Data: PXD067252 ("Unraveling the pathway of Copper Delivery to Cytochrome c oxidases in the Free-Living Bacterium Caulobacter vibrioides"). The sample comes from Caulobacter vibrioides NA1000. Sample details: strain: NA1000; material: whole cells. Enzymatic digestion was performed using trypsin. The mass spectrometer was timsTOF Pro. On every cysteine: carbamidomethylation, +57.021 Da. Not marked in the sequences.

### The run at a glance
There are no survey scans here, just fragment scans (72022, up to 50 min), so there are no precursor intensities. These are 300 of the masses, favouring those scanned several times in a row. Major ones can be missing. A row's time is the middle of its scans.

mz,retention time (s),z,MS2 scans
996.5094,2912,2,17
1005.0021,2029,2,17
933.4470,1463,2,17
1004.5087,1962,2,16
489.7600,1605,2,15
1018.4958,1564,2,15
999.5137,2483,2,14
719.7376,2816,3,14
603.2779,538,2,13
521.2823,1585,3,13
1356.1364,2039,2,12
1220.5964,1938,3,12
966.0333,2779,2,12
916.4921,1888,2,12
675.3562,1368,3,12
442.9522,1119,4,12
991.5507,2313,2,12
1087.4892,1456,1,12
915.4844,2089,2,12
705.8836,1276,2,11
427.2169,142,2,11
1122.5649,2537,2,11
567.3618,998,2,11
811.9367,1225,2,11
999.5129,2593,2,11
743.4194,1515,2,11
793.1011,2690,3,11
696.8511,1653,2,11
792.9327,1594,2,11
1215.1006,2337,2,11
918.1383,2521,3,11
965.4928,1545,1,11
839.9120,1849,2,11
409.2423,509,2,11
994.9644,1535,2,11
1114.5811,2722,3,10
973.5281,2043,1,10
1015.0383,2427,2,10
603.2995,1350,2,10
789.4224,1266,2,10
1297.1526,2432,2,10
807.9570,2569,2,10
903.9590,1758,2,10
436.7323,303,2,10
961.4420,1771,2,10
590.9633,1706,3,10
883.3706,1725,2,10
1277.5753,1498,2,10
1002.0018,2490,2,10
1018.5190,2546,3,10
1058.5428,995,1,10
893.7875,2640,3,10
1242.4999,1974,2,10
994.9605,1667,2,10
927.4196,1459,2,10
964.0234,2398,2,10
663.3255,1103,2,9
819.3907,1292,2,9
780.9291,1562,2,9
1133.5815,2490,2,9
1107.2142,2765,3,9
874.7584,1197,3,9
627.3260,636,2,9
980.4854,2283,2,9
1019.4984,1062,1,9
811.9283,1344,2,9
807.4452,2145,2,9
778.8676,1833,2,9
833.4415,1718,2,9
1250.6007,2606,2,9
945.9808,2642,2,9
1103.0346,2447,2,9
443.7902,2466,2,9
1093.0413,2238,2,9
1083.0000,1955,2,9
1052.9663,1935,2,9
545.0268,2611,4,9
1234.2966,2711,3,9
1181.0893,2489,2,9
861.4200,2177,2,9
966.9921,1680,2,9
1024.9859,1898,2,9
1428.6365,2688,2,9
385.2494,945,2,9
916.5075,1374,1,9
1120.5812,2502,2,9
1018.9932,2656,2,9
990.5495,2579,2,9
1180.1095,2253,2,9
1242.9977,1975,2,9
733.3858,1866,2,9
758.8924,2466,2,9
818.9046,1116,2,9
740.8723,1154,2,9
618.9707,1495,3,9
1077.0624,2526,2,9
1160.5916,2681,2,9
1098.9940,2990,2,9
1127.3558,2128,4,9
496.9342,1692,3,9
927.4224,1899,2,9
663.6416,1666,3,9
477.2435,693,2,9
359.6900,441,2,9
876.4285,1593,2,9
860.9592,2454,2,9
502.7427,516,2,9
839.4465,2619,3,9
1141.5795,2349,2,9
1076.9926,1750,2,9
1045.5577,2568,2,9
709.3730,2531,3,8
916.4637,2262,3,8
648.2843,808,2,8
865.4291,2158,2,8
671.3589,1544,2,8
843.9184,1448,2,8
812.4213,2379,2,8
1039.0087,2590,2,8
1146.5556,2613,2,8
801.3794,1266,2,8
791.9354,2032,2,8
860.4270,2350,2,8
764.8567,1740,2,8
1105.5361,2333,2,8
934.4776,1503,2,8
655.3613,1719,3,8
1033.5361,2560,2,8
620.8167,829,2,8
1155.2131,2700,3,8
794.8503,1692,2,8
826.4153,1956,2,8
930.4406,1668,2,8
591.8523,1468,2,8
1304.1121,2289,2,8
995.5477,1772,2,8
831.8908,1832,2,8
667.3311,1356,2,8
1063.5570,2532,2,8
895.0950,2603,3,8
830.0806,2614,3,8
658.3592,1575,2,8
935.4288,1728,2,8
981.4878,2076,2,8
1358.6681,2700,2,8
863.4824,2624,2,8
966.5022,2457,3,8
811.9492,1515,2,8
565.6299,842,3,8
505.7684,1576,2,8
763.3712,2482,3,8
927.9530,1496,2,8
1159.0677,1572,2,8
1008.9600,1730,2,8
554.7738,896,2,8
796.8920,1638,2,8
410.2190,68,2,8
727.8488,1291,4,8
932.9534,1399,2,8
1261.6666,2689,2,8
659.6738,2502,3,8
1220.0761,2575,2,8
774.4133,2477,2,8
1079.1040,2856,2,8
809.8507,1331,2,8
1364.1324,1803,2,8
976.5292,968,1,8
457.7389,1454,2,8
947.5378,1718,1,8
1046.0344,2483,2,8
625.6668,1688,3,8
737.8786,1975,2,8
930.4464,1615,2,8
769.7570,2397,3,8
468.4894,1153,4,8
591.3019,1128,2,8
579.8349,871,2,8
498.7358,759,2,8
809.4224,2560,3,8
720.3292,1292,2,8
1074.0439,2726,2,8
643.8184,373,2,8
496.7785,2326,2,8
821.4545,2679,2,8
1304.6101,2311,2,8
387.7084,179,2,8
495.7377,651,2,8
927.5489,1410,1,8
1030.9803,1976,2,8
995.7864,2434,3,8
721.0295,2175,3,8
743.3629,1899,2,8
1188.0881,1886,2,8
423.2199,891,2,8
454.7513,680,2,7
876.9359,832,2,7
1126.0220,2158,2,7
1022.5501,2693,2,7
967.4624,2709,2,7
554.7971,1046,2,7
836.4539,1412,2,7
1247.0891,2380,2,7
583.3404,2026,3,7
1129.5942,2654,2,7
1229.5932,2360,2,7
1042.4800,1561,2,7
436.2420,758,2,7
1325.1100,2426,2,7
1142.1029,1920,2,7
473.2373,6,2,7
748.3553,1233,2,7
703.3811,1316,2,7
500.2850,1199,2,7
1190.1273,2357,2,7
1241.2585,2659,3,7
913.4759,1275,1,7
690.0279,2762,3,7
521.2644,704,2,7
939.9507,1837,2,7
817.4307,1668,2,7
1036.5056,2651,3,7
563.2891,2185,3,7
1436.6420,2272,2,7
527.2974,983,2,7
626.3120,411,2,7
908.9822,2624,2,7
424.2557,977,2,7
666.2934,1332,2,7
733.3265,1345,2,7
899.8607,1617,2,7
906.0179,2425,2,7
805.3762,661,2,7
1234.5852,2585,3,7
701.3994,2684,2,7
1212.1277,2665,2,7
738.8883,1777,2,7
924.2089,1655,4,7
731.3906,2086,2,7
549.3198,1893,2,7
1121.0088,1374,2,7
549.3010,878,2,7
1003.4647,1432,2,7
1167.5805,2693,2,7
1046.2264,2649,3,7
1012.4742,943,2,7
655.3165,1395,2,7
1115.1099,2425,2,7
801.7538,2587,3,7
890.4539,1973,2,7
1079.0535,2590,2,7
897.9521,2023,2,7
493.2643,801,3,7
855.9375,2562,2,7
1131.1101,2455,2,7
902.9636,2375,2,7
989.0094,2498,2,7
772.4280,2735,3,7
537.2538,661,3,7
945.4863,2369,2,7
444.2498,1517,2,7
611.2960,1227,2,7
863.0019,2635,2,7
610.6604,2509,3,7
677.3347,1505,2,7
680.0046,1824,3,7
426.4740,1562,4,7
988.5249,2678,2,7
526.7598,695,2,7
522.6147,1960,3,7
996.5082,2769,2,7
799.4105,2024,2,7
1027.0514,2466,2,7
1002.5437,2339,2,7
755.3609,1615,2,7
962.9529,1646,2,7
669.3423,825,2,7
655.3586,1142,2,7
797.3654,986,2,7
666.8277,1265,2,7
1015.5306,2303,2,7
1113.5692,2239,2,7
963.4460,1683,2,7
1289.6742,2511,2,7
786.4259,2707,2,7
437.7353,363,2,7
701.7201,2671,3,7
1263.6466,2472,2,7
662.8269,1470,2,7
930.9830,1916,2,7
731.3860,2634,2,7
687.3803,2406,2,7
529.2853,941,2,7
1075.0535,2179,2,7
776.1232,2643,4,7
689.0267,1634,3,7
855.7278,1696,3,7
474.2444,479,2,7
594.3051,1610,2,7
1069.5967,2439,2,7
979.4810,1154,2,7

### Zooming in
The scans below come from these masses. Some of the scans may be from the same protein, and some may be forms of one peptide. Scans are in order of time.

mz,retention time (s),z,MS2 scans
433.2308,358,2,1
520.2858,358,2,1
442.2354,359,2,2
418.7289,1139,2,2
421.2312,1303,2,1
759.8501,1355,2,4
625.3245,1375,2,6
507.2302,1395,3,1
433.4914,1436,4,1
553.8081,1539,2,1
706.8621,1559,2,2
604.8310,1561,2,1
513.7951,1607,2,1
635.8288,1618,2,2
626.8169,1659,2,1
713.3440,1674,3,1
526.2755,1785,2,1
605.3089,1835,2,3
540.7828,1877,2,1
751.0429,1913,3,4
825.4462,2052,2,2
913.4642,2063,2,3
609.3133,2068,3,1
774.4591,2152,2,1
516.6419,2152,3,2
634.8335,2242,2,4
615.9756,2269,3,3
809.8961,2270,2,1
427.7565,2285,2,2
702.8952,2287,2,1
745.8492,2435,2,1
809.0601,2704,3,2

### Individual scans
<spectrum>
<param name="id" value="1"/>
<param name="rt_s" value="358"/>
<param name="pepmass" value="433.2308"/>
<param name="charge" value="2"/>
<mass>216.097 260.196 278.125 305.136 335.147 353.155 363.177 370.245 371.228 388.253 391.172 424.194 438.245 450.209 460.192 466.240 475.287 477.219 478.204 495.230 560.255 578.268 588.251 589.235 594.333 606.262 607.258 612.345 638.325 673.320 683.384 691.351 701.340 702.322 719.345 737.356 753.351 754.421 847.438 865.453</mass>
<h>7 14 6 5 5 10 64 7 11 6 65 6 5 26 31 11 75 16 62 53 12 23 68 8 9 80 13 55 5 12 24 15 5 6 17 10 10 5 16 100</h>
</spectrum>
Fragment assignments: internal SQ (216.097) | y2 (260.196) | internal HSQ-H2O (335.147) | internal HSQ (353.155) | a4 (363.177) | y3-H2O (370.245) | y3-NH3 (371.228) | y3 (388.253) | b4 (391.172) | internal AHSQ (424.194) | a5 (450.209) | b5-H2O (460.192) | internal HSQL (466.240) | y4 (475.287) | b5 (478.204) | a6 (578.268) | b6-H2O (588.251) | b6-NH3 (589.235) | y5-H2O (594.333) | b6 (606.262) | y5 (612.345) | y6 (683.384) | a7 (691.351) | b7-H2O (701.340) | b7-NH3 (702.322) | b7 (719.345) | y7 (754.421) | precursor (865.453)
First choice: [-18.0106]-EAAHSQLK
Assignment confidence: 90%

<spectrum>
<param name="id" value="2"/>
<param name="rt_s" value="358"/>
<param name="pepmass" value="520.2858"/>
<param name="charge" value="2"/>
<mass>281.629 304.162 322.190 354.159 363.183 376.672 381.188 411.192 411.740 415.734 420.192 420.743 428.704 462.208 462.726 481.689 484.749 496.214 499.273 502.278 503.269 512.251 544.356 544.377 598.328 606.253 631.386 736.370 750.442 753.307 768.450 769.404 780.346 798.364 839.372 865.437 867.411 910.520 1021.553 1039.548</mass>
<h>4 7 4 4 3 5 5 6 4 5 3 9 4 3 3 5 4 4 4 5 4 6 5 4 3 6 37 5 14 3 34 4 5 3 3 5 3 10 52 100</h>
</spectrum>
Fragment assignments: b5 (496.214) | y4 (544.356) | y5 (631.386) | y6-H2O (750.442) | y6 (768.450) | y8 (910.520)
First choice: EAAHSQLKR
Assignment confidence: 99%

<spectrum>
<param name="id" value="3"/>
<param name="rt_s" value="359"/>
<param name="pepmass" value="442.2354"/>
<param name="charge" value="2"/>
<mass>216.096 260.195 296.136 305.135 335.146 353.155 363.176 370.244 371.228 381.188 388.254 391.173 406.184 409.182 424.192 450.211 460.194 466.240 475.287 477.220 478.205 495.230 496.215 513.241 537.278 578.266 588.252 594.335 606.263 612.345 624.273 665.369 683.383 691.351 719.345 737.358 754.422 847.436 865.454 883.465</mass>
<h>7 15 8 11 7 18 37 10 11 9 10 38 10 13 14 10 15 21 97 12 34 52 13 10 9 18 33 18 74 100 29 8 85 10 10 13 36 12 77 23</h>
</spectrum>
Compared with scan 1, the neutral mass is about 18.01 Da heavier. Recurring here: scan 1's y2, y3, y4, y5, y6 and y7. Moved by the same mass: that scan's b4 to 409.182, b5 to 496.215, b6 to 624.273, b7 to 737.358.
Fragment assignments: internal SQ (216.096) | y2 (260.195) | internal AHS (296.136) | internal HSQ-H2O (335.146) | internal HSQ (353.155) | y3-H2O (370.244) | y3-NH3 (371.228) | a4 (381.188) | y3 (388.254) | b4-H2O (391.173) | b4 (409.182) | internal AHSQ (424.192) | internal HSQL (466.240) | y4 (475.287) | b5-H2O (478.205) | b5 (496.215) | y5-H2O (594.335) | b6-H2O (606.263) | y5 (612.345) | b6 (624.273) | y6-H2O (665.369) | y6 (683.383) | b7-H2O (719.345) | b7 (737.358) | y7 (754.422) | precursor (883.465)
First choice: EAAHSQLK
Assignment confidence: 99%

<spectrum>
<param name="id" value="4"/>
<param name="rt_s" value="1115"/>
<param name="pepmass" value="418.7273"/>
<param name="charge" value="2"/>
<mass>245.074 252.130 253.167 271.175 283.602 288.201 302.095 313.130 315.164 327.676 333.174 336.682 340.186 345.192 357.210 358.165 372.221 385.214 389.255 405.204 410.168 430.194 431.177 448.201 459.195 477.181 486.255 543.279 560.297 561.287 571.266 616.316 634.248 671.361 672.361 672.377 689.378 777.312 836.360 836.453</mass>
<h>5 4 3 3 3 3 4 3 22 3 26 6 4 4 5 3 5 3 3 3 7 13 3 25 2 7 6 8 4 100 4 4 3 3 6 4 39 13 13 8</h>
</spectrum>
Fragment assignments: internal DE (245.074) | internal DEG (302.095) | y3-H2O (315.164) | y3 (333.174) | y6-NH3(2+) (336.682) | y6(2+) (345.192) | internal KLD (357.210) | b3 (389.255) | y4-H2O (430.194) | y4-NH3 (431.177) | y4 (448.201) | internal KLDE (486.255) | y5-H2O (543.279) | y5 (561.287) | y6-H2O (671.361) | y6 (689.378)
First choice: FKLDEGK
Assignment confidence: 99%

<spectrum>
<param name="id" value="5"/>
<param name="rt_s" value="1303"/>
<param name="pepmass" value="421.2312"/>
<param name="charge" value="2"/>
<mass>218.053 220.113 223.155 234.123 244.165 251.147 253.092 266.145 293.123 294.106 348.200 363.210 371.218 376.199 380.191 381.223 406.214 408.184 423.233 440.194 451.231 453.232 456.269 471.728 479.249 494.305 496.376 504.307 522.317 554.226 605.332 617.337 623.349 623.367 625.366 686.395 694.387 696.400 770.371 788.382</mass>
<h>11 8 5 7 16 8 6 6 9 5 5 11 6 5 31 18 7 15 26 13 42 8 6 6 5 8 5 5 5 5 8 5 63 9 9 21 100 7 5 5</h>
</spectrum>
Fragment assignments: y2 (244.165) | internal IHP (348.200) | y3-H2O (363.210) | internal EIH (380.191) | y3 (381.223) | internal AEIH (451.231) | y4 (494.305) | y5-H2O (605.332) | y5 (623.349) | y6 (694.387)
First choice: FAEIHPK
Assignment confidence: 99%

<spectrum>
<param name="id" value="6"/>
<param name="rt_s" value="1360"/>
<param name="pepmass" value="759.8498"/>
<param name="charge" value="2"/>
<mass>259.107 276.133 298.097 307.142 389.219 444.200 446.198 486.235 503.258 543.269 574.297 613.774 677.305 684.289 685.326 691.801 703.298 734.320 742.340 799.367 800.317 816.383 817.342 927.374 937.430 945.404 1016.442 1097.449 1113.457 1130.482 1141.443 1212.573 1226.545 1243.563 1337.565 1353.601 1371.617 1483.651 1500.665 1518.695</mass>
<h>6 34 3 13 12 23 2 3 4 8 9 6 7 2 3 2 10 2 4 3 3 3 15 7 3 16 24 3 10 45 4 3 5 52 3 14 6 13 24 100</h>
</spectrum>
Fragment assignments: b2-NH3 (259.107) | b2 (276.133) | internal HC (298.097) | y2 (307.142) | b3 (389.219) | y3 (444.200) | b4-NH3 (486.235) | b4 (503.258) | y4 (543.269) | b5 (574.297) | y10-NH3(2+) (613.774) | b6-NH3 (685.326) | y5 (703.298) | b7-NH3 (799.367) | y6-NH3 (800.317) | y6 (817.342) | y7 (945.404) | y8 (1016.442) | y9-NH3 (1113.457) | y9 (1130.482) | y10-NH3 (1226.545) | y10 (1243.563) | y11 (1371.617) | precursor (1518.695)
First choice: FQINAQNCVHCK
Assignment confidence: 99%

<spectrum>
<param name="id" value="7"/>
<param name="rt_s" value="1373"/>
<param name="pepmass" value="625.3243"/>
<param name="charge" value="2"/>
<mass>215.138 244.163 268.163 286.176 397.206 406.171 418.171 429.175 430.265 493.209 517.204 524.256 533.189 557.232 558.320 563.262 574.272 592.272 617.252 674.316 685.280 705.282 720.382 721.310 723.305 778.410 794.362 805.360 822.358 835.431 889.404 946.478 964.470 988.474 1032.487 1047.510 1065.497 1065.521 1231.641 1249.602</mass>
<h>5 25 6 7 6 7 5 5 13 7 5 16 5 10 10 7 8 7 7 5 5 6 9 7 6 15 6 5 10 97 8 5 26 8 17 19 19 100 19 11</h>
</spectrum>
Fragment assignments: internal IT (215.138) | y2 (244.163) | b3-H2O (268.163) | b3 (286.176) | b4-H2O (397.206) | internal GGYQ (406.171) | y4 (430.265) | y10-H2O(2+) (524.256) | y5 (558.320) | b7-H2O (674.316) | y7 (778.410) | y8 (835.431) | b9-H2O (889.404) | y9 (964.470) | b10-H2O (988.474) | y10-H2O (1047.510) | y10 (1065.521)
First choice: AITEGGYQSVPK
Assignment confidence: 99%

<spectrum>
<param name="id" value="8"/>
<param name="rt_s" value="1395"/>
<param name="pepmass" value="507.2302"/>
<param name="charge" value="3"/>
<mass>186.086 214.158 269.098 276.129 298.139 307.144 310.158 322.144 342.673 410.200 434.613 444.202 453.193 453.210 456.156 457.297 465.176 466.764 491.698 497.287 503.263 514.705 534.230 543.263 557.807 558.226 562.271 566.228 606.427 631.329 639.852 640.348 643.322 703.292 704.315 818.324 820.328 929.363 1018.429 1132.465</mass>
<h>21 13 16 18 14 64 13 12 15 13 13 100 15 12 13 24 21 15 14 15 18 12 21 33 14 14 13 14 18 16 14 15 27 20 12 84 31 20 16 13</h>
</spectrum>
Compared with scan 6, this peptide measures about 0.98 Da heavier. Shared peaks include scan 6's b2, b4, y2, y3, y4 and y5. Shifted by that mass: that scan's y6 to 818.324.
Fragment assignments: internal NA (186.086) | b2 (276.129) | y2 (307.144) | y3 (444.202) | y7-NH3(2+) (465.176) | b4 (503.263) | y4 (543.263) | y9(2+) (566.228) | y5 (703.292) | y6 (818.324) | y7-NH3 (929.363)
First choice: FQINAQN[+0.9840]CVHCK
Assignment confidence: 98%

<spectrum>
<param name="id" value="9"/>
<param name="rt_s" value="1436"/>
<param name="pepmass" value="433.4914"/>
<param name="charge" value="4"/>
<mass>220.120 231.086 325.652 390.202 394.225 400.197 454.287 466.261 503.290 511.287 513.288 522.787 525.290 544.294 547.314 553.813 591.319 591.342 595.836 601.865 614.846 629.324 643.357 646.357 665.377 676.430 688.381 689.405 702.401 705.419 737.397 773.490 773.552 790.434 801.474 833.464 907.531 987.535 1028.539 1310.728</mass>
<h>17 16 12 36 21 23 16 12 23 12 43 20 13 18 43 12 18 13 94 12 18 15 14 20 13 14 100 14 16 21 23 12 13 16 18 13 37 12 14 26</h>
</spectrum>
Fragment assignments: y4 (390.202) | internal KQH (394.225) | y5 (503.290) | y10(2+) (547.314) | y11(2+) (595.836) | b10(2+) (614.846) | y7 (737.397) | y12-NH3 (1310.728)
First choice: FKQHPTVRPHLEGGK
Assignment confidence: 90%

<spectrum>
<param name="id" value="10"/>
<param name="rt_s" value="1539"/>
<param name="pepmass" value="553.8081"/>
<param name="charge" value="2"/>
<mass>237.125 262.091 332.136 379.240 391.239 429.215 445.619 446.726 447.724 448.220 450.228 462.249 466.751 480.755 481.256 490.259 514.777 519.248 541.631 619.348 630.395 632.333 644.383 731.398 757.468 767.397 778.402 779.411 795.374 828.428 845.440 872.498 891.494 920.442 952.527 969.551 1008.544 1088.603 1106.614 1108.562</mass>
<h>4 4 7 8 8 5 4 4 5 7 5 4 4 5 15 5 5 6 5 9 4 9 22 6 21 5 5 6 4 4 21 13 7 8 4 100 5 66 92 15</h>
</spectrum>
Fragment assignments: b3-H2O (332.136) | y6(2+) (379.240) | y3 (391.239) | b8(2+) (480.755) | y5 (644.383) | y6 (757.468) | y7 (872.498) | y8-NH3 (952.527) | y8 (969.551) | precursor (1106.614)
First choice: HPDLPRPFK
Assignment confidence: 99%

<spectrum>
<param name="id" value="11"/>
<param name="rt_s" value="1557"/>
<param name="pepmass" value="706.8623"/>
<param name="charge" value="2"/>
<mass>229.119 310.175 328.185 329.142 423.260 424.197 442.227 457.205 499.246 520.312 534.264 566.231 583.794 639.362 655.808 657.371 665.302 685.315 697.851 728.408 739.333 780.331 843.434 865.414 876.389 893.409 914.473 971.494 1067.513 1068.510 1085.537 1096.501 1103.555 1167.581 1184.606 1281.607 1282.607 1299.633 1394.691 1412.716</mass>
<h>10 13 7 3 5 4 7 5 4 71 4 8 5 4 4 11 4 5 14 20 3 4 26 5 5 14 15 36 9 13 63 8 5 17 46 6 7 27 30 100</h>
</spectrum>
Fragment assignments: b2 (229.119) | y2 (310.175) | b3 (328.185) | y3 (423.260) | b4 (442.227) | b5 (499.246) | y4 (520.312) | y10-H2O(2+) (534.264) | y5 (657.371) | b7 (685.315) | precursor-H2O(2+) (697.851) | y6 (728.408) | y7 (843.434) | a9 (865.414) | b9-NH3 (876.389) | b9 (893.409) | y8 (914.473) | y9 (971.494) | y10-NH3 (1068.510) | y10 (1085.537) | b11 (1103.555) | y11-NH3 (1167.581) | y11 (1184.606) | y12-NH3 (1282.607) | y12 (1299.633) | precursor (1412.716)
First choice: IDVNGADAHPLYK
Assignment confidence: 99%

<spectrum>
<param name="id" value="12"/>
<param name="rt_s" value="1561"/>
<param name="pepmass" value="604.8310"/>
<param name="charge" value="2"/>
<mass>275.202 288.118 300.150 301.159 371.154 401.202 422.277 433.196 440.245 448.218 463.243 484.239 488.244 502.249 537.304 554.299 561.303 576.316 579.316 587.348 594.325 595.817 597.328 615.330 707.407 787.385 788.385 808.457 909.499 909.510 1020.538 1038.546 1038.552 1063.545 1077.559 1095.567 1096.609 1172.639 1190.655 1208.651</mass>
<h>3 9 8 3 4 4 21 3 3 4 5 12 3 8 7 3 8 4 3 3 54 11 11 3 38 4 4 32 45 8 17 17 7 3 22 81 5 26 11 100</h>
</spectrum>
Fragment assignments: internal GET (288.118) | b3 (300.150) | b4 (401.202) | y3 (422.277) | internal GDFK (448.218) | b5-H2O (484.239) | b5 (502.249) | y4 (537.304) | y5-H2O (576.316) | y5 (594.325) | precursor-H2O(2+) (595.817) | b6-H2O (597.328) | b6 (615.330) | y6 (707.407) | b8 (787.385) | y7 (808.457) | y8 (909.499) | y9-H2O (1020.538) | y9 (1038.546) | y10-H2O (1077.559) | y10 (1095.567) | precursor (1208.651)
First choice: IGETTLGDFKK
Assignment confidence: 99%

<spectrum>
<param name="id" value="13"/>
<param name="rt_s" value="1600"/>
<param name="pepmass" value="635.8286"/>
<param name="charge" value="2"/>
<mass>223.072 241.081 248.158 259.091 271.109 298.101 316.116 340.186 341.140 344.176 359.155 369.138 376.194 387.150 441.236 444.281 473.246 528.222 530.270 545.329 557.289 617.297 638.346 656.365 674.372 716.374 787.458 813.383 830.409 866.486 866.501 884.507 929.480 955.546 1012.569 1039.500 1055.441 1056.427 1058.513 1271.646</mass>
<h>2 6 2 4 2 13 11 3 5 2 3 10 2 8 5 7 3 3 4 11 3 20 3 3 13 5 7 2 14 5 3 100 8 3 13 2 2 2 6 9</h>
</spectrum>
Fragment assignments: b2-H2O (241.081) | y2 (248.158) | b2 (259.091) | b3-H2O (298.101) | b3 (316.116) | internal PLE (340.186) | a4 (359.155) | b4-H2O (369.138) | b4 (387.150) | internal PLET (441.236) | y4 (444.281) | y5 (545.329) | y6-H2O (656.365) | y6 (674.372) | y7 (787.458) | y8-H2O (866.501) | y8 (884.507) | y9 (955.546) | y10 (1012.569)
First choice: EEGAPLETPVTK
Assignment confidence: 99%

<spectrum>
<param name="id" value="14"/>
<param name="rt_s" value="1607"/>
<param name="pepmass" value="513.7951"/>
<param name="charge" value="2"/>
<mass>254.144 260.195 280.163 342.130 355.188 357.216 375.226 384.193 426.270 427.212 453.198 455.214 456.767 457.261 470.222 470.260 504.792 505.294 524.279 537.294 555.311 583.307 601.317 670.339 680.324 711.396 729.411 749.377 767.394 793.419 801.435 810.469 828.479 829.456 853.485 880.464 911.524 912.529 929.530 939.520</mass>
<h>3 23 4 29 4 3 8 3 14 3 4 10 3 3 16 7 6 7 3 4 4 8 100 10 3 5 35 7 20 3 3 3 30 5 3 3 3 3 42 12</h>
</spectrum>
Fragment assignments: y2 (260.195) | b3-H2O (280.163) | internal PED (342.130) | y3-H2O (357.216) | y3 (375.226) | b7(2+) (384.193) | b4 (426.270) | internal PEDL (455.214) | internal KPED (470.222) | precursor-H2O(2+) (504.792) | precursor-H2O(2+) iso1 (505.294) | y5-H2O (583.307) | y5 (601.317) | y6-H2O (711.396) | y6 (729.411) | b7-H2O (749.377) | b7 (767.394) | y7-H2O (810.469) | y7 (828.479) | b8 (880.464) | y8-H2O (911.524) | y8-H2O iso1 (912.529) | y8 (929.530)
First choice: PTVKPEDLK
Assignment confidence: 99%

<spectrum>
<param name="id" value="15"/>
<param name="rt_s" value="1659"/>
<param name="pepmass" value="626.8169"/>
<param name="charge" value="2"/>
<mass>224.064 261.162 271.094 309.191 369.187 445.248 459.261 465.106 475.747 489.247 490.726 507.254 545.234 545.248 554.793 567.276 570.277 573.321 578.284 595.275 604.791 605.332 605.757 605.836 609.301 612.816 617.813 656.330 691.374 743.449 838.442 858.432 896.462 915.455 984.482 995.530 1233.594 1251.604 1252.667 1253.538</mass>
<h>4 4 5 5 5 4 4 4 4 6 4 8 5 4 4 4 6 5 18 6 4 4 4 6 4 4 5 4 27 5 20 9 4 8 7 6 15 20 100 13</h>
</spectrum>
Fragment assignments: y5-H2O (489.247) | y5 (507.254) | b6-NH3 (545.234) | y6 (578.284) | precursor-H2O(2+) (617.813) | y7 (691.374) | y8 (838.442)
First choice: GNSGVFLASTGSR
Assignment confidence: 90%

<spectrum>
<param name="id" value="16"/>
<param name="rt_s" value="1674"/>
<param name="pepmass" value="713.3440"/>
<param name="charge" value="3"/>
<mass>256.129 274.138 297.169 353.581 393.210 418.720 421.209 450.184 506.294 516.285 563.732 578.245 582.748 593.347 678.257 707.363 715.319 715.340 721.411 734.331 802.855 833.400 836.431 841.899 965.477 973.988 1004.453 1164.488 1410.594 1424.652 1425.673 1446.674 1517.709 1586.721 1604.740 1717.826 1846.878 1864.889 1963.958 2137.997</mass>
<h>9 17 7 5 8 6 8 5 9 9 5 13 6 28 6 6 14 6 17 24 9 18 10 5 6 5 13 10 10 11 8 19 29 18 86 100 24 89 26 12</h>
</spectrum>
Fragment assignments: b3-H2O (256.129) | b3 (274.138) | a4 (393.210) | y7(2+) (418.720) | b4 (421.209) | b5-H2O (516.285) | y5 (593.347) | y12-NH3(2+) (715.319) | y6 (721.411) | y7 (836.431) | y8 (965.477) | y12 (1446.674) | y13 (1517.709) | y14-H2O (1586.721) | y14 (1604.740) | y15 (1717.826) | y16-H2O (1846.878) | y16 (1864.889) | y17 (1963.958)
First choice: SSVFLSATNHEEDQPAHLR
Assignment confidence: 99%

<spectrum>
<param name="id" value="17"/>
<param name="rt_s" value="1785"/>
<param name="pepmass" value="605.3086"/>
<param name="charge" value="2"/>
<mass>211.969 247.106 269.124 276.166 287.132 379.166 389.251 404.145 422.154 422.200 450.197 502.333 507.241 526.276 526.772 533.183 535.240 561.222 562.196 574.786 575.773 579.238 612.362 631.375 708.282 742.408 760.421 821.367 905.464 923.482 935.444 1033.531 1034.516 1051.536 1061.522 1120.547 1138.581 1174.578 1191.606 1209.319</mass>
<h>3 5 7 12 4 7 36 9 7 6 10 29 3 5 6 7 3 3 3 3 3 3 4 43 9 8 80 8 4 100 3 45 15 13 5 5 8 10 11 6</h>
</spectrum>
Fragment assignments: b3-H2O (269.124) | y2 (276.166) | b3 (287.132) | y3 (389.251) | internal YEE-H2O (404.145) | internal YEE (422.154) | a4 (422.200) | b4 (450.197) | y4 (502.333) | y8(2+) (526.276) | internal YEEL (535.240) | b5-H2O (561.222) | b5 (579.238) | y5 (631.375) | b6 (708.282) | y6-H2O (742.408) | y6 (760.421) | b7 (821.367) | y7-H2O (905.464) | y7 (923.482) | y8-H2O (1033.531) | y8-NH3 (1034.516) | y8 (1051.536) | y9 (1138.581)
First choice: ASQYEELITR
Assignment confidence: 99%

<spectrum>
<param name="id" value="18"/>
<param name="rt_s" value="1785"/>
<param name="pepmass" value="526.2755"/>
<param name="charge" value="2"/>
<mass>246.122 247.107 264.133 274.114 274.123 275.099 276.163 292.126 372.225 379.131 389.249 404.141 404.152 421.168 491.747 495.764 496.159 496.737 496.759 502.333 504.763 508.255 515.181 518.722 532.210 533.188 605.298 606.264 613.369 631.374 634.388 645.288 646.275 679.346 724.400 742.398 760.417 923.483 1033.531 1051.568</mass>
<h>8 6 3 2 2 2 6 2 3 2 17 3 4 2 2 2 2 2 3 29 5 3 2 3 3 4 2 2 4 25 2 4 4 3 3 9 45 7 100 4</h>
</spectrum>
Relative to scan 17, this peptide measures about 158.07 Da lighter. Shared peaks include scan 17's y2, y3, y4, y5, y6 and y7. Shifted by that mass: that scan's b4 to 292.126 (b2 here), b5 to 421.168 (b3 here).
Fragment assignments: a2 (264.133) | b2-H2O (274.114) | b2-NH3 (275.099) | y2 (276.163) | b2 (292.126) | y3-NH3 (372.225) | y3 (389.249) | b3-NH3 (404.141) | b3 (421.168) | y4 (502.333) | b4-H2O (532.210) | b4-NH3 (533.188) | y5-H2O (613.369) | y5 (631.374) | b5-H2O (645.288) | b5-NH3 (646.275) | y6-H2O (742.398) | y6 (760.417) | y7 (923.483)
First choice: QYEELITR
Assignment confidence: 99%

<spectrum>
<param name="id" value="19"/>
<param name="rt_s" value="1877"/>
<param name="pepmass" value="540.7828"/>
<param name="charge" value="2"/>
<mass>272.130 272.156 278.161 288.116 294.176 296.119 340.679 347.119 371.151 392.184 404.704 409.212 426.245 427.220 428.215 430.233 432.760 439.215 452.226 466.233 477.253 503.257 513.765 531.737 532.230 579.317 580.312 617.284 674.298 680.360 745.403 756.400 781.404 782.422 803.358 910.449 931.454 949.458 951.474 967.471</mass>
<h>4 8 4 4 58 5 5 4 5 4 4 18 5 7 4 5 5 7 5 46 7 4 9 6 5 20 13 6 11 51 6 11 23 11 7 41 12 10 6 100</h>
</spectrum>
Against scan 12, this peptide measures about 128.10 Da lighter. Shifted by that mass: that scan's y3 to 294.176 (y2 here), y4 to 409.212 (y3 here), y5 to 466.233 (y4 here), y6 to 579.317 (y5 here), y7 to 680.360 (y6 here).
Fragment assignments: a3 (272.156) | internal GET (288.116) | y2 (294.176) | y6(2+) (340.679) | y3-NH3 (392.184) | y3 (409.212) | y4 (466.233) | y5 (579.317) | y6 (680.360) | y7 (781.404) | y8 (910.449) | y9-H2O (949.458) | y9 (967.471)
First choice: IGETTLGDFK
Assignment confidence: 99%

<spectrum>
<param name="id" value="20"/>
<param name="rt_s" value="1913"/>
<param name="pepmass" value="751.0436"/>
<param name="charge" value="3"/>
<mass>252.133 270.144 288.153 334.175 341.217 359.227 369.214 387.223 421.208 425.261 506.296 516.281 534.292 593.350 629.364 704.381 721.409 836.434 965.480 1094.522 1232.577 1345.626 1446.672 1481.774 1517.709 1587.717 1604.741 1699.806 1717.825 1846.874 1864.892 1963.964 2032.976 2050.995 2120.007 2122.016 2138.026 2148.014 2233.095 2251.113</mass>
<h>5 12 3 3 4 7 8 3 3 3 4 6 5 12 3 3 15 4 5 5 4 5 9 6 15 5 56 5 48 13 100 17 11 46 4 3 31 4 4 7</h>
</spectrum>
Against scan 16, the neutral mass is about 113.10 Da heavier. Recurring here: scan 16's y7, y8, y12, y13, y14, y15, y16 and y17.
Fragment assignments: b3-H2O (270.144) | b3 (288.153) | internal SVF (334.175) | a4 (359.227) | b4-H2O (369.214) | b4 (387.223) | internal SSVF (421.208) | y3 (425.261) | a5 (506.296) | b5-H2O (516.281) | b5 (534.292) | y5 (593.350) | b6-H2O (629.364) | y6-NH3 (704.381) | y6 (721.409) | y7 (836.434) | y8 (965.480) | y9 (1094.522) | y11 (1345.626) | y12 (1446.672) | y13 (1517.709) | y14-NH3 (1587.717) | y14 (1604.741) | y15-H2O (1699.806) | y15 (1717.825) | y16-H2O (1846.874) | y16 (1864.892) | y17 (1963.964) | y18-H2O (2032.976) | y18 (2050.995) | y19-H2O (2120.007) | y19 (2138.026) | precursor (2251.113)
First choice: LSSVFLSATNHEEDQPAHLR
Assignment confidence: 99%

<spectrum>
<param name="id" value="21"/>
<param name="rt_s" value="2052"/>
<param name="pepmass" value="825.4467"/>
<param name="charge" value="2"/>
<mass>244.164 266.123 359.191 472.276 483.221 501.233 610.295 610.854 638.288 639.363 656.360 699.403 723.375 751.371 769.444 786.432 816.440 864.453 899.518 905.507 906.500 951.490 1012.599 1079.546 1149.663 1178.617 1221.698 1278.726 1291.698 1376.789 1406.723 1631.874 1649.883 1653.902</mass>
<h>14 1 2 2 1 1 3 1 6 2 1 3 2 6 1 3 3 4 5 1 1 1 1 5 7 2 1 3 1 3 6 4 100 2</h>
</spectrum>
Fragment assignments: y2 (244.164) | internal GAH (266.123) | y3 (359.191) | y4 (472.276) | b6-H2O (483.221) | b6 (501.233) | a7 (610.295) | y12(2+) (610.854) | b7 (638.288) | y13(2+) (639.363) | y7 (699.403) | a8 (723.375) | b8 (751.371) | y8 (786.432) | precursor-H2O(2+) (816.440) | b9 (864.453) | y9 (899.518) | b10 (951.490) | y10 (1012.599) | b12 (1079.546) | y11 (1149.663) | b13 (1178.617) | b14 (1291.698) | y14 (1376.789) | b15 (1406.723) | precursor (1649.883)
First choice: GSEVGAHILSGAVIDPK
Assignment confidence: 99%

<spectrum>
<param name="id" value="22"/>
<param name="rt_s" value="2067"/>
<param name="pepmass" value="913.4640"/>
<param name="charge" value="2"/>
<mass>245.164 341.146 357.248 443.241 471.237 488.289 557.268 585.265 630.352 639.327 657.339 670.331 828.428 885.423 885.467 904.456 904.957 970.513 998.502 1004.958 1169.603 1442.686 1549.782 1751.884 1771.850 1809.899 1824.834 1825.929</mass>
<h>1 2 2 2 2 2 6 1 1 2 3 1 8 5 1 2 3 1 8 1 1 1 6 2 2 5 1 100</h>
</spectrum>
Fragment assignments: internal PQD (341.146) | y3 (357.248) | a4 (443.241) | b4 (471.237) | y4 (488.289) | b6-H2O (639.327) | b6 (657.339) | y7 (828.428) | b8 (885.423) | precursor-H2O(2+) (904.456) | precursor-NH3(2+) (904.957) | a9 (970.513) | b9 (998.502) | y10 (1169.603) | y14 (1549.782) | precursor (1825.929)
First choice: YLGHSVNNIPQDMLPK
Assignment confidence: 90%

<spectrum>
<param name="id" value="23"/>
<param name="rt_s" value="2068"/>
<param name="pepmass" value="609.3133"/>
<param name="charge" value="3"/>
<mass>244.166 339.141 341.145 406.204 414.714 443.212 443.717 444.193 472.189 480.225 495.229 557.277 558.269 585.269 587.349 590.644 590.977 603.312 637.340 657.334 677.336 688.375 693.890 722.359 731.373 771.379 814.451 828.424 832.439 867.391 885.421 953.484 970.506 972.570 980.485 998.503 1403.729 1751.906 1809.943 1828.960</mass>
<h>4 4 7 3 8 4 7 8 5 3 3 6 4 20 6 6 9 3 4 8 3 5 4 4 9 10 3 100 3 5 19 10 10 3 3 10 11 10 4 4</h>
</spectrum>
The same neutral mass as scan 22, at another charge and at about the same time. Recurring here: scan 22's b6, b8, b9 and y7.
Fragment assignments: y2 (244.166) | internal PQD (341.145) | y7-NH3(2+) (406.204) | y7(2+) (414.714) | b8(2+) (443.212) | b5 (558.269) | internal PQDML (585.269) | y5 (603.312) | b6 (657.334) | y6 (731.373) | b7 (771.379) | y7 (828.424) | b8 (885.421) | a9 (970.506) | b9-H2O (980.485) | b9 (998.503)
First choice: YLGHSVNNIPQDMLPK
Assignment confidence: 99%

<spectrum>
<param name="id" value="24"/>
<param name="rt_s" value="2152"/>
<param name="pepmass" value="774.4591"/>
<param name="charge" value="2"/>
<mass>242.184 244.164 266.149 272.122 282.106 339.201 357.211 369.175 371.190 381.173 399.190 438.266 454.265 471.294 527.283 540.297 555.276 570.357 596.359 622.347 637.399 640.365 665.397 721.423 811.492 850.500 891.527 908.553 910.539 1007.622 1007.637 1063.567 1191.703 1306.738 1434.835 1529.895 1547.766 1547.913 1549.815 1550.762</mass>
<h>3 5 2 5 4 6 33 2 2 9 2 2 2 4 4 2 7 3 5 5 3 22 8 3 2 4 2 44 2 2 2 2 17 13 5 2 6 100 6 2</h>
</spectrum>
Fragment assignments: b2 (242.184) | y2 (244.164) | b3-H2O (339.201) | b3 (357.211) | internal VPIQ (438.266) | b4 (454.265) | y4 (471.294) | y5 (570.357) | y11(2+) (596.359) | b6-H2O (622.347) | b6 (640.365) | internal PIQVNL (665.397) | y7 (811.492) | b8 (850.500) | y8-NH3 (891.527) | y8 (908.553) | y9 (1007.622) | y11 (1191.703) | y12 (1306.738) | y13 (1434.835) | precursor (1547.913)
First choice: LKDPSVPIQVNLPK
Assignment confidence: 99%

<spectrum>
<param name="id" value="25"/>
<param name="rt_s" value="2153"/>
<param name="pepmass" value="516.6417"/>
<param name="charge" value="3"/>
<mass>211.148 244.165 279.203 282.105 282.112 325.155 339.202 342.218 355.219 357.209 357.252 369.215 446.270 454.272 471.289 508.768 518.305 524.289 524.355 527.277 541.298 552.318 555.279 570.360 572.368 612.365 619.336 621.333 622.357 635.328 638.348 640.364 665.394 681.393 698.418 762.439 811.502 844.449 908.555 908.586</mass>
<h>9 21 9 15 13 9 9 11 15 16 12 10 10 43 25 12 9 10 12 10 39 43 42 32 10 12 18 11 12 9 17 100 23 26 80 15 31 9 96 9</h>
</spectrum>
The same neutral mass as scan 24, at another charge and at about the same time. The peaks in common include that scan's b3, b6, y2, y4, y5, y7 and y8.
Fragment assignments: y2 (244.165) | b3-H2O (339.202) | b3 (357.209) | y3 (357.252) | b7(2+) (369.215) | y8-NH3(2+) (446.270) | y4 (471.289) | b5 (541.298) | y5 (570.360) | b6-H2O (622.357) | b6 (640.364) | internal PIQVNL (665.394) | y6-NH3 (681.393) | y6 (698.418) | y7 (811.502) | y8 (908.555)
First choice: LKDPSVPIQVNLPK
Assignment confidence: 99%

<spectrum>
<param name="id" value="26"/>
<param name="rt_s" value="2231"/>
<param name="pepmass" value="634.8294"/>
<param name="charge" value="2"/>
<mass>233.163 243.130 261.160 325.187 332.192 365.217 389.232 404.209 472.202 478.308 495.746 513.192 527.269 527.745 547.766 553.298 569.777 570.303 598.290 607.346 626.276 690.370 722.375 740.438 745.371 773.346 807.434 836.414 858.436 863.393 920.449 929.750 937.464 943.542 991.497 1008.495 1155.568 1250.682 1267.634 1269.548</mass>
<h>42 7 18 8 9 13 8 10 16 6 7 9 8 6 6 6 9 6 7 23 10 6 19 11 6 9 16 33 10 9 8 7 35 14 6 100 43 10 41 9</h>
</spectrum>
Fragment assignments: a2 (233.163) | b2 (261.160) | b3 (332.192) | y3 (365.217) | internal NDEL (472.202) | y4 (478.308) | y9-H2O(2+) (495.746) | y10-NH3(2+) (569.777) | y5 (607.346) | y6 (722.375) | b7-H2O (773.346) | y7 (836.414) | y8-NH3 (920.449) | y8 (937.464) | y9 (1008.495) | y10 (1155.568)
First choice: LFATNDELFAK
Assignment confidence: 99%

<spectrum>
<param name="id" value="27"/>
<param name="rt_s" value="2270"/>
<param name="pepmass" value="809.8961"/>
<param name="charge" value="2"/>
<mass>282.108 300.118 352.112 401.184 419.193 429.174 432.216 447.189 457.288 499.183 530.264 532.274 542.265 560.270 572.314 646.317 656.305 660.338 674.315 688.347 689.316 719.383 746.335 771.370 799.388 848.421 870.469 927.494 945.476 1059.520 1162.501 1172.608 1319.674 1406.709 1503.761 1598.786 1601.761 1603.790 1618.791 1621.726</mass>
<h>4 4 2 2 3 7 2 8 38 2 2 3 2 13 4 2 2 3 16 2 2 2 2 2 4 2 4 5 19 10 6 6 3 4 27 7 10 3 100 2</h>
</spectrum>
Fragment assignments: b3-H2O (282.108) | b3 (300.118) | a4 (419.193) | b4-H2O (429.174) | b4 (447.189) | y4 (457.288) | y9(2+) (530.264) | a5 (532.274) | b5-H2O (542.265) | b5 (560.270) | y5 (572.314) | a6 (646.317) | b6-H2O (656.305) | y11(2+) (660.338) | b6 (674.315) | y6 (719.383) | b7 (771.370) | y7 (848.421) | y8 (945.476) | y9 (1059.520) | b10 (1162.501) | y10 (1172.608) | y11 (1319.674) | y12 (1406.709) | y13 (1503.761) | precursor (1618.791)
First choice: DPSFLNPEFDPGRK
Assignment confidence: 99%

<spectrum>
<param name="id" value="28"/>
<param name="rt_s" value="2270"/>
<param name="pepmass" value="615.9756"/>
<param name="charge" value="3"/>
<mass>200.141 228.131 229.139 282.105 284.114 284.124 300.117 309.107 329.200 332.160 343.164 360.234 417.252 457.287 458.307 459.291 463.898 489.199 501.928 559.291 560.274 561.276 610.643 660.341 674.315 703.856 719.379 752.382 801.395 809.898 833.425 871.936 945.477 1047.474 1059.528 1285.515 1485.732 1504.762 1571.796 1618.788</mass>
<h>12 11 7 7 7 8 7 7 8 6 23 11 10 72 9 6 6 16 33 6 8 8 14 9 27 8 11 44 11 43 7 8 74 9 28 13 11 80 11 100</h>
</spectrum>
Against scan 27, the neutral mass is about 227.13 Da heavier. Recurring here: scan 27's y4, y6, y8, y9 and y11(2+). Moved by the same mass: scan 27's b4 to 674.315 (b6 here).
Fragment assignments: a2 (200.141) | b2 (228.131) | internal DPS (300.117) | internal PSF (332.160) | b3 (343.164) | y3 (360.234) | y4 (457.287) | internal PEFD (489.199) | y13(3+) (501.928) | internal PSFLN (559.291) | y11(2+) (660.341) | b6 (674.315) | y12(2+) (703.856) | y6 (719.379) | y13(2+) (752.382) | y14(2+) (809.898) | y8 (945.477) | y9 (1059.528) | y13-H2O (1485.732) | y14 (1618.788)
First choice: NIDPSFLNPEFDPGRK
Assignment confidence: 99%

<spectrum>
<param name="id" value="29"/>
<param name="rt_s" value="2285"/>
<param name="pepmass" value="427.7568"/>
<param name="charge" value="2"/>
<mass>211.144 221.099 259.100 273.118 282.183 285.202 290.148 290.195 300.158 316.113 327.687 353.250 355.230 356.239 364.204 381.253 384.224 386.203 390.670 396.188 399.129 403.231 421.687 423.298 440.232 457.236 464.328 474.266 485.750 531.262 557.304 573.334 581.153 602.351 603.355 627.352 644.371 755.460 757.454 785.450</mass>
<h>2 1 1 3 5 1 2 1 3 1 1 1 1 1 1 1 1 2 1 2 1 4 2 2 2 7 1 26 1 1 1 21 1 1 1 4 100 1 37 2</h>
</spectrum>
Fragment assignments: b2 (211.144) | y2-NH3 (273.118) | b3 (282.183) | y2 (290.148) | b4 (381.253) | y3-NH3 (386.203) | y3 (403.231) | y4-NH3 (457.236) | y4 (474.266) | y5 (573.334) | y6-NH3 (627.352) | y6 (644.371) | y7 (757.454)
First choice: PIAVAIDR
Assignment confidence: 99%

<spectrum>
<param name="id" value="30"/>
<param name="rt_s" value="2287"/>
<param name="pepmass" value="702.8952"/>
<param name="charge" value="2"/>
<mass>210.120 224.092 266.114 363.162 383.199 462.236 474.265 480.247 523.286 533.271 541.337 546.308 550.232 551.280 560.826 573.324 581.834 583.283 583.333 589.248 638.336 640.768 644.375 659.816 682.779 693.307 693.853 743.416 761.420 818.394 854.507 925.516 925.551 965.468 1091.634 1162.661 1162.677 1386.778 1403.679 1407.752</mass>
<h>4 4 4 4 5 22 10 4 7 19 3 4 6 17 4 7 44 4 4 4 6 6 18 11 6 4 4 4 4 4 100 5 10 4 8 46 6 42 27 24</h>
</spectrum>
Compared with scan 29, this peptide measures about 550.28 Da heavier. The peaks in common include that scan's y4, y5 and y6. Moved by the same mass: that scan's b2 to 761.420 (b8 here).
Fragment assignments: b4 (383.199) | b5-H2O (462.236) | y4 (474.265) | b5 (480.247) | a6 (523.286) | b6-H2O (533.271) | y11(2+) (546.308) | b6 (551.280) | y5 (573.324) | y12(2+) (581.834) | y6 (644.375) | b8-H2O (743.416) | b8 (761.420) | y8 (854.507) | y9 (925.551) | y11 (1091.634) | y12 (1162.661)
First choice: ELAS[-18.0106]PAPIAVAIDR
Assignment confidence: 90%

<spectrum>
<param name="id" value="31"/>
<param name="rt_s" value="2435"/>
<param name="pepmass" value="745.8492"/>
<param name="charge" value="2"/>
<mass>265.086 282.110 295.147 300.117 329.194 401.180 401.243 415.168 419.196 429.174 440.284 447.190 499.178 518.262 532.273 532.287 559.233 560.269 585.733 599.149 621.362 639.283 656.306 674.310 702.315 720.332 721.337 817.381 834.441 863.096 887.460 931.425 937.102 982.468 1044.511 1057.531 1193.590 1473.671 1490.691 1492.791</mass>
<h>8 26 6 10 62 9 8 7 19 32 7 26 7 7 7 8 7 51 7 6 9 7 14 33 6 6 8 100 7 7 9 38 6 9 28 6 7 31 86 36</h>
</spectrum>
Relative to scan 27, this peptide measures about 128.09 Da lighter. The peaks in common include that scan's b3, b4, b5 and b6. Shifted by that mass: scan 27's y4 to 329.194 (y3 here), y7 to 720.332 (y6 here), y8 to 817.381 (y7 here), y9 to 931.425 (y8 here), y10 to 1044.511 (y9 here).
Fragment assignments: b3-H2O (282.110) | b3 (300.117) | y3 (329.194) | b4-H2O (429.174) | b4 (447.190) | a5 (532.273) | b5 (560.269) | b6-H2O (656.306) | b6 (674.310) | y6-H2O (702.315) | y6 (720.332) | y7 (817.381) | y8 (931.425) | y9 (1044.511) | precursor (1490.691)
First choice: DPSFLNPEFDPGR
Assignment confidence: 99%

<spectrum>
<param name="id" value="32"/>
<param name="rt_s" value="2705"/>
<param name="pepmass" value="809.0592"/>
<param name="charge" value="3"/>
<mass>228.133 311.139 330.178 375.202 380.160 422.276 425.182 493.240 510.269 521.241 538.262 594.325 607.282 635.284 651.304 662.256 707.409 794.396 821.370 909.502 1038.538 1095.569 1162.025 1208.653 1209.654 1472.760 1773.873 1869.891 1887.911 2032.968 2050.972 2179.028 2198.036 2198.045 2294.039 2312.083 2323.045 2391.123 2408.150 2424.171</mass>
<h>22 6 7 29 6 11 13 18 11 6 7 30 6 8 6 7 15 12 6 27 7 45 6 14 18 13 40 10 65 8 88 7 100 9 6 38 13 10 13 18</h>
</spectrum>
Relative to scan 12, the neutral mass is about 1216.51 Da heavier. The peaks in common include scan 12's y3, y5, y6, y8, y9 and y10.
Fragment assignments: b2 (228.133) | internal FY (311.139) | b3 (375.202) | y3 (422.276) | internal NFY (425.182) | a4 (510.269) | b4-NH3 (521.241) | b4 (538.262) | y5 (594.325) | b5-NH3 (635.284) | y6 (707.409) | y14(2+) (794.396) | b6-NH3 (821.370) | y8 (909.502) | y9 (1038.538) | y10 (1095.569) | y11 (1208.653) | y11 iso1 (1209.654) | y13 (1472.760) | y15 (1773.873) | y16-H2O (1869.891) | y16 (1887.911) | y17-H2O (2032.968) | y17 (2050.972) | y18 (2198.045) | y19 (2312.083)
First choice: LNFYNWDTYIGETTLGDFKK
Assignment confidence: 99%

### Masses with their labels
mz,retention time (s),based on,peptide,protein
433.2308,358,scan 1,[-18.0106]-EAAHSQLK,Amino acid permease (A0A0H3C7N3)
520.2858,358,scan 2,EAAHSQLKR,Amino acid permease (A0A0H3C7N3)
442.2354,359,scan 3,EAAHSQLK,Amino acid permease (A0A0H3C7N3)
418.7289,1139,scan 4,FKLDEGK,fzeA
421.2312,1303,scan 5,FAEIHPK,Amino acid permease (A0A0H3C7N3)
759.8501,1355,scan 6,FQINAQNCVHCK,fzeA
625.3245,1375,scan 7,AITEGGYQSVPK,fzeA
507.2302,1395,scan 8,FQINAQN[+0.9840]CVHCK,fzeA
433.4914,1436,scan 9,FKQHPTVRPHLEGGK,fzeA
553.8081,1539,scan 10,HPDLPRPFK,Amino acid permease (A0A0H3C7N3)
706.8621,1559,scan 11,IDVNGADAHPLYK,Glutathione peroxidase (A0A0H3C8V1)
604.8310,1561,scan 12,IGETTLGDFKK,Putrescine-binding periplasmic protein (A0A0H3CBV6)
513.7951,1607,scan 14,PTVKPEDLK,Glutathione peroxidase (A0A0H3C8V1)
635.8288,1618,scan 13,EEGAPLETPVTK,fzeA
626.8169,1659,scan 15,GNSGVFLASTGSR,"Endo-1,3-1,4-beta glucanase-related protein (A0A0H3C8R4)"
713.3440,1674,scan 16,SSVFLSATNHEEDQPAHLR,fzeA
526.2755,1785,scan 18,QYEELITR,Putrescine-binding periplasmic protein (A0A0H3CBV6)
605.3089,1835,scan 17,ASQYEELITR,Putrescine-binding periplasmic protein (A0A0H3CBV6)
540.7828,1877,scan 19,IGETTLGDFK,Putrescine-binding periplasmic protein (A0A0H3CBV6)
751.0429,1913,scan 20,LSSVFLSATNHEEDQPAHLR,fzeA
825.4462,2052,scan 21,GSEVGAHILSGAVIDPK,fzeA
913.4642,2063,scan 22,YLGHSVNNIPQDMLPK,Putrescine-binding periplasmic protein (A0A0H3CBV6)
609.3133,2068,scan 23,YLGHSVNNIPQDMLPK,Putrescine-binding periplasmic protein (A0A0H3CBV6)
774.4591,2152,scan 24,LKDPSVPIQVNLPK,fzeA
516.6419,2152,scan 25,LKDPSVPIQVNLPK,fzeA
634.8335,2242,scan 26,LFATNDELFAK,Putrescine-binding periplasmic protein (A0A0H3CBV6)
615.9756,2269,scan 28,NIDPSFLNPEFDPGRK,Putrescine-binding periplasmic protein (A0A0H3CBV6)
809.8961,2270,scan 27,DPSFLNPEFDPGRK,Putrescine-binding periplasmic protein (A0A0H3CBV6)
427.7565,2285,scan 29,PIAVAIDR,Amino acid permease (A0A0H3C7N3)
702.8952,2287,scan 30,ELAS[-18.0106]PAPIAVAIDR,Amino acid permease (A0A0H3C7N3)
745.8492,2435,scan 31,DPSFLNPEFDPGR,Putrescine-binding periplasmic protein (A0A0H3CBV6)
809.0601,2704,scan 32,LNFYNWDTYIGETTLGDFKK,Putrescine-binding periplasmic protein (A0A0H3CBV6)

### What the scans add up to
- Scans 1, 2, 3, 5, 10, 29 and 30: 6 peptides of Amino acid permease (CCNA_01242, A0A0H3C7N3). These scans cover residues 18-26, 312-325, 386-392 and 445-453 of its 531 residues.
- Scans 4, 6, 7, 8, 9, 13, 16, 20, 21, 24 and 25: 9 peptides of Electron transfer flavoprotein-ubiquinone oxidoreductase (fzeA, A0A0H3C7Z9). These scans cover residues 49-65, 76-87, 204-210, 285-299, 307-318, 460-493 and 520-531 of its 558 residues.
- Scans 11 and 14: 2 peptides of Glutathione peroxidase (CCNA_01804, A0A0H3C8V1). These scans cover residues 97-109 and 145-153 of its 160 residues.
- Scans 12, 17, 18, 19, 22, 23, 26, 27, 28, 31 and 32: 10 peptides of Putrescine-binding periplasmic protein (CCNA_03239, A0A0H3CBV6). These scans cover residues 50-69, 79-89, 129-144, 199-214 and 355-364 of its 368 residues.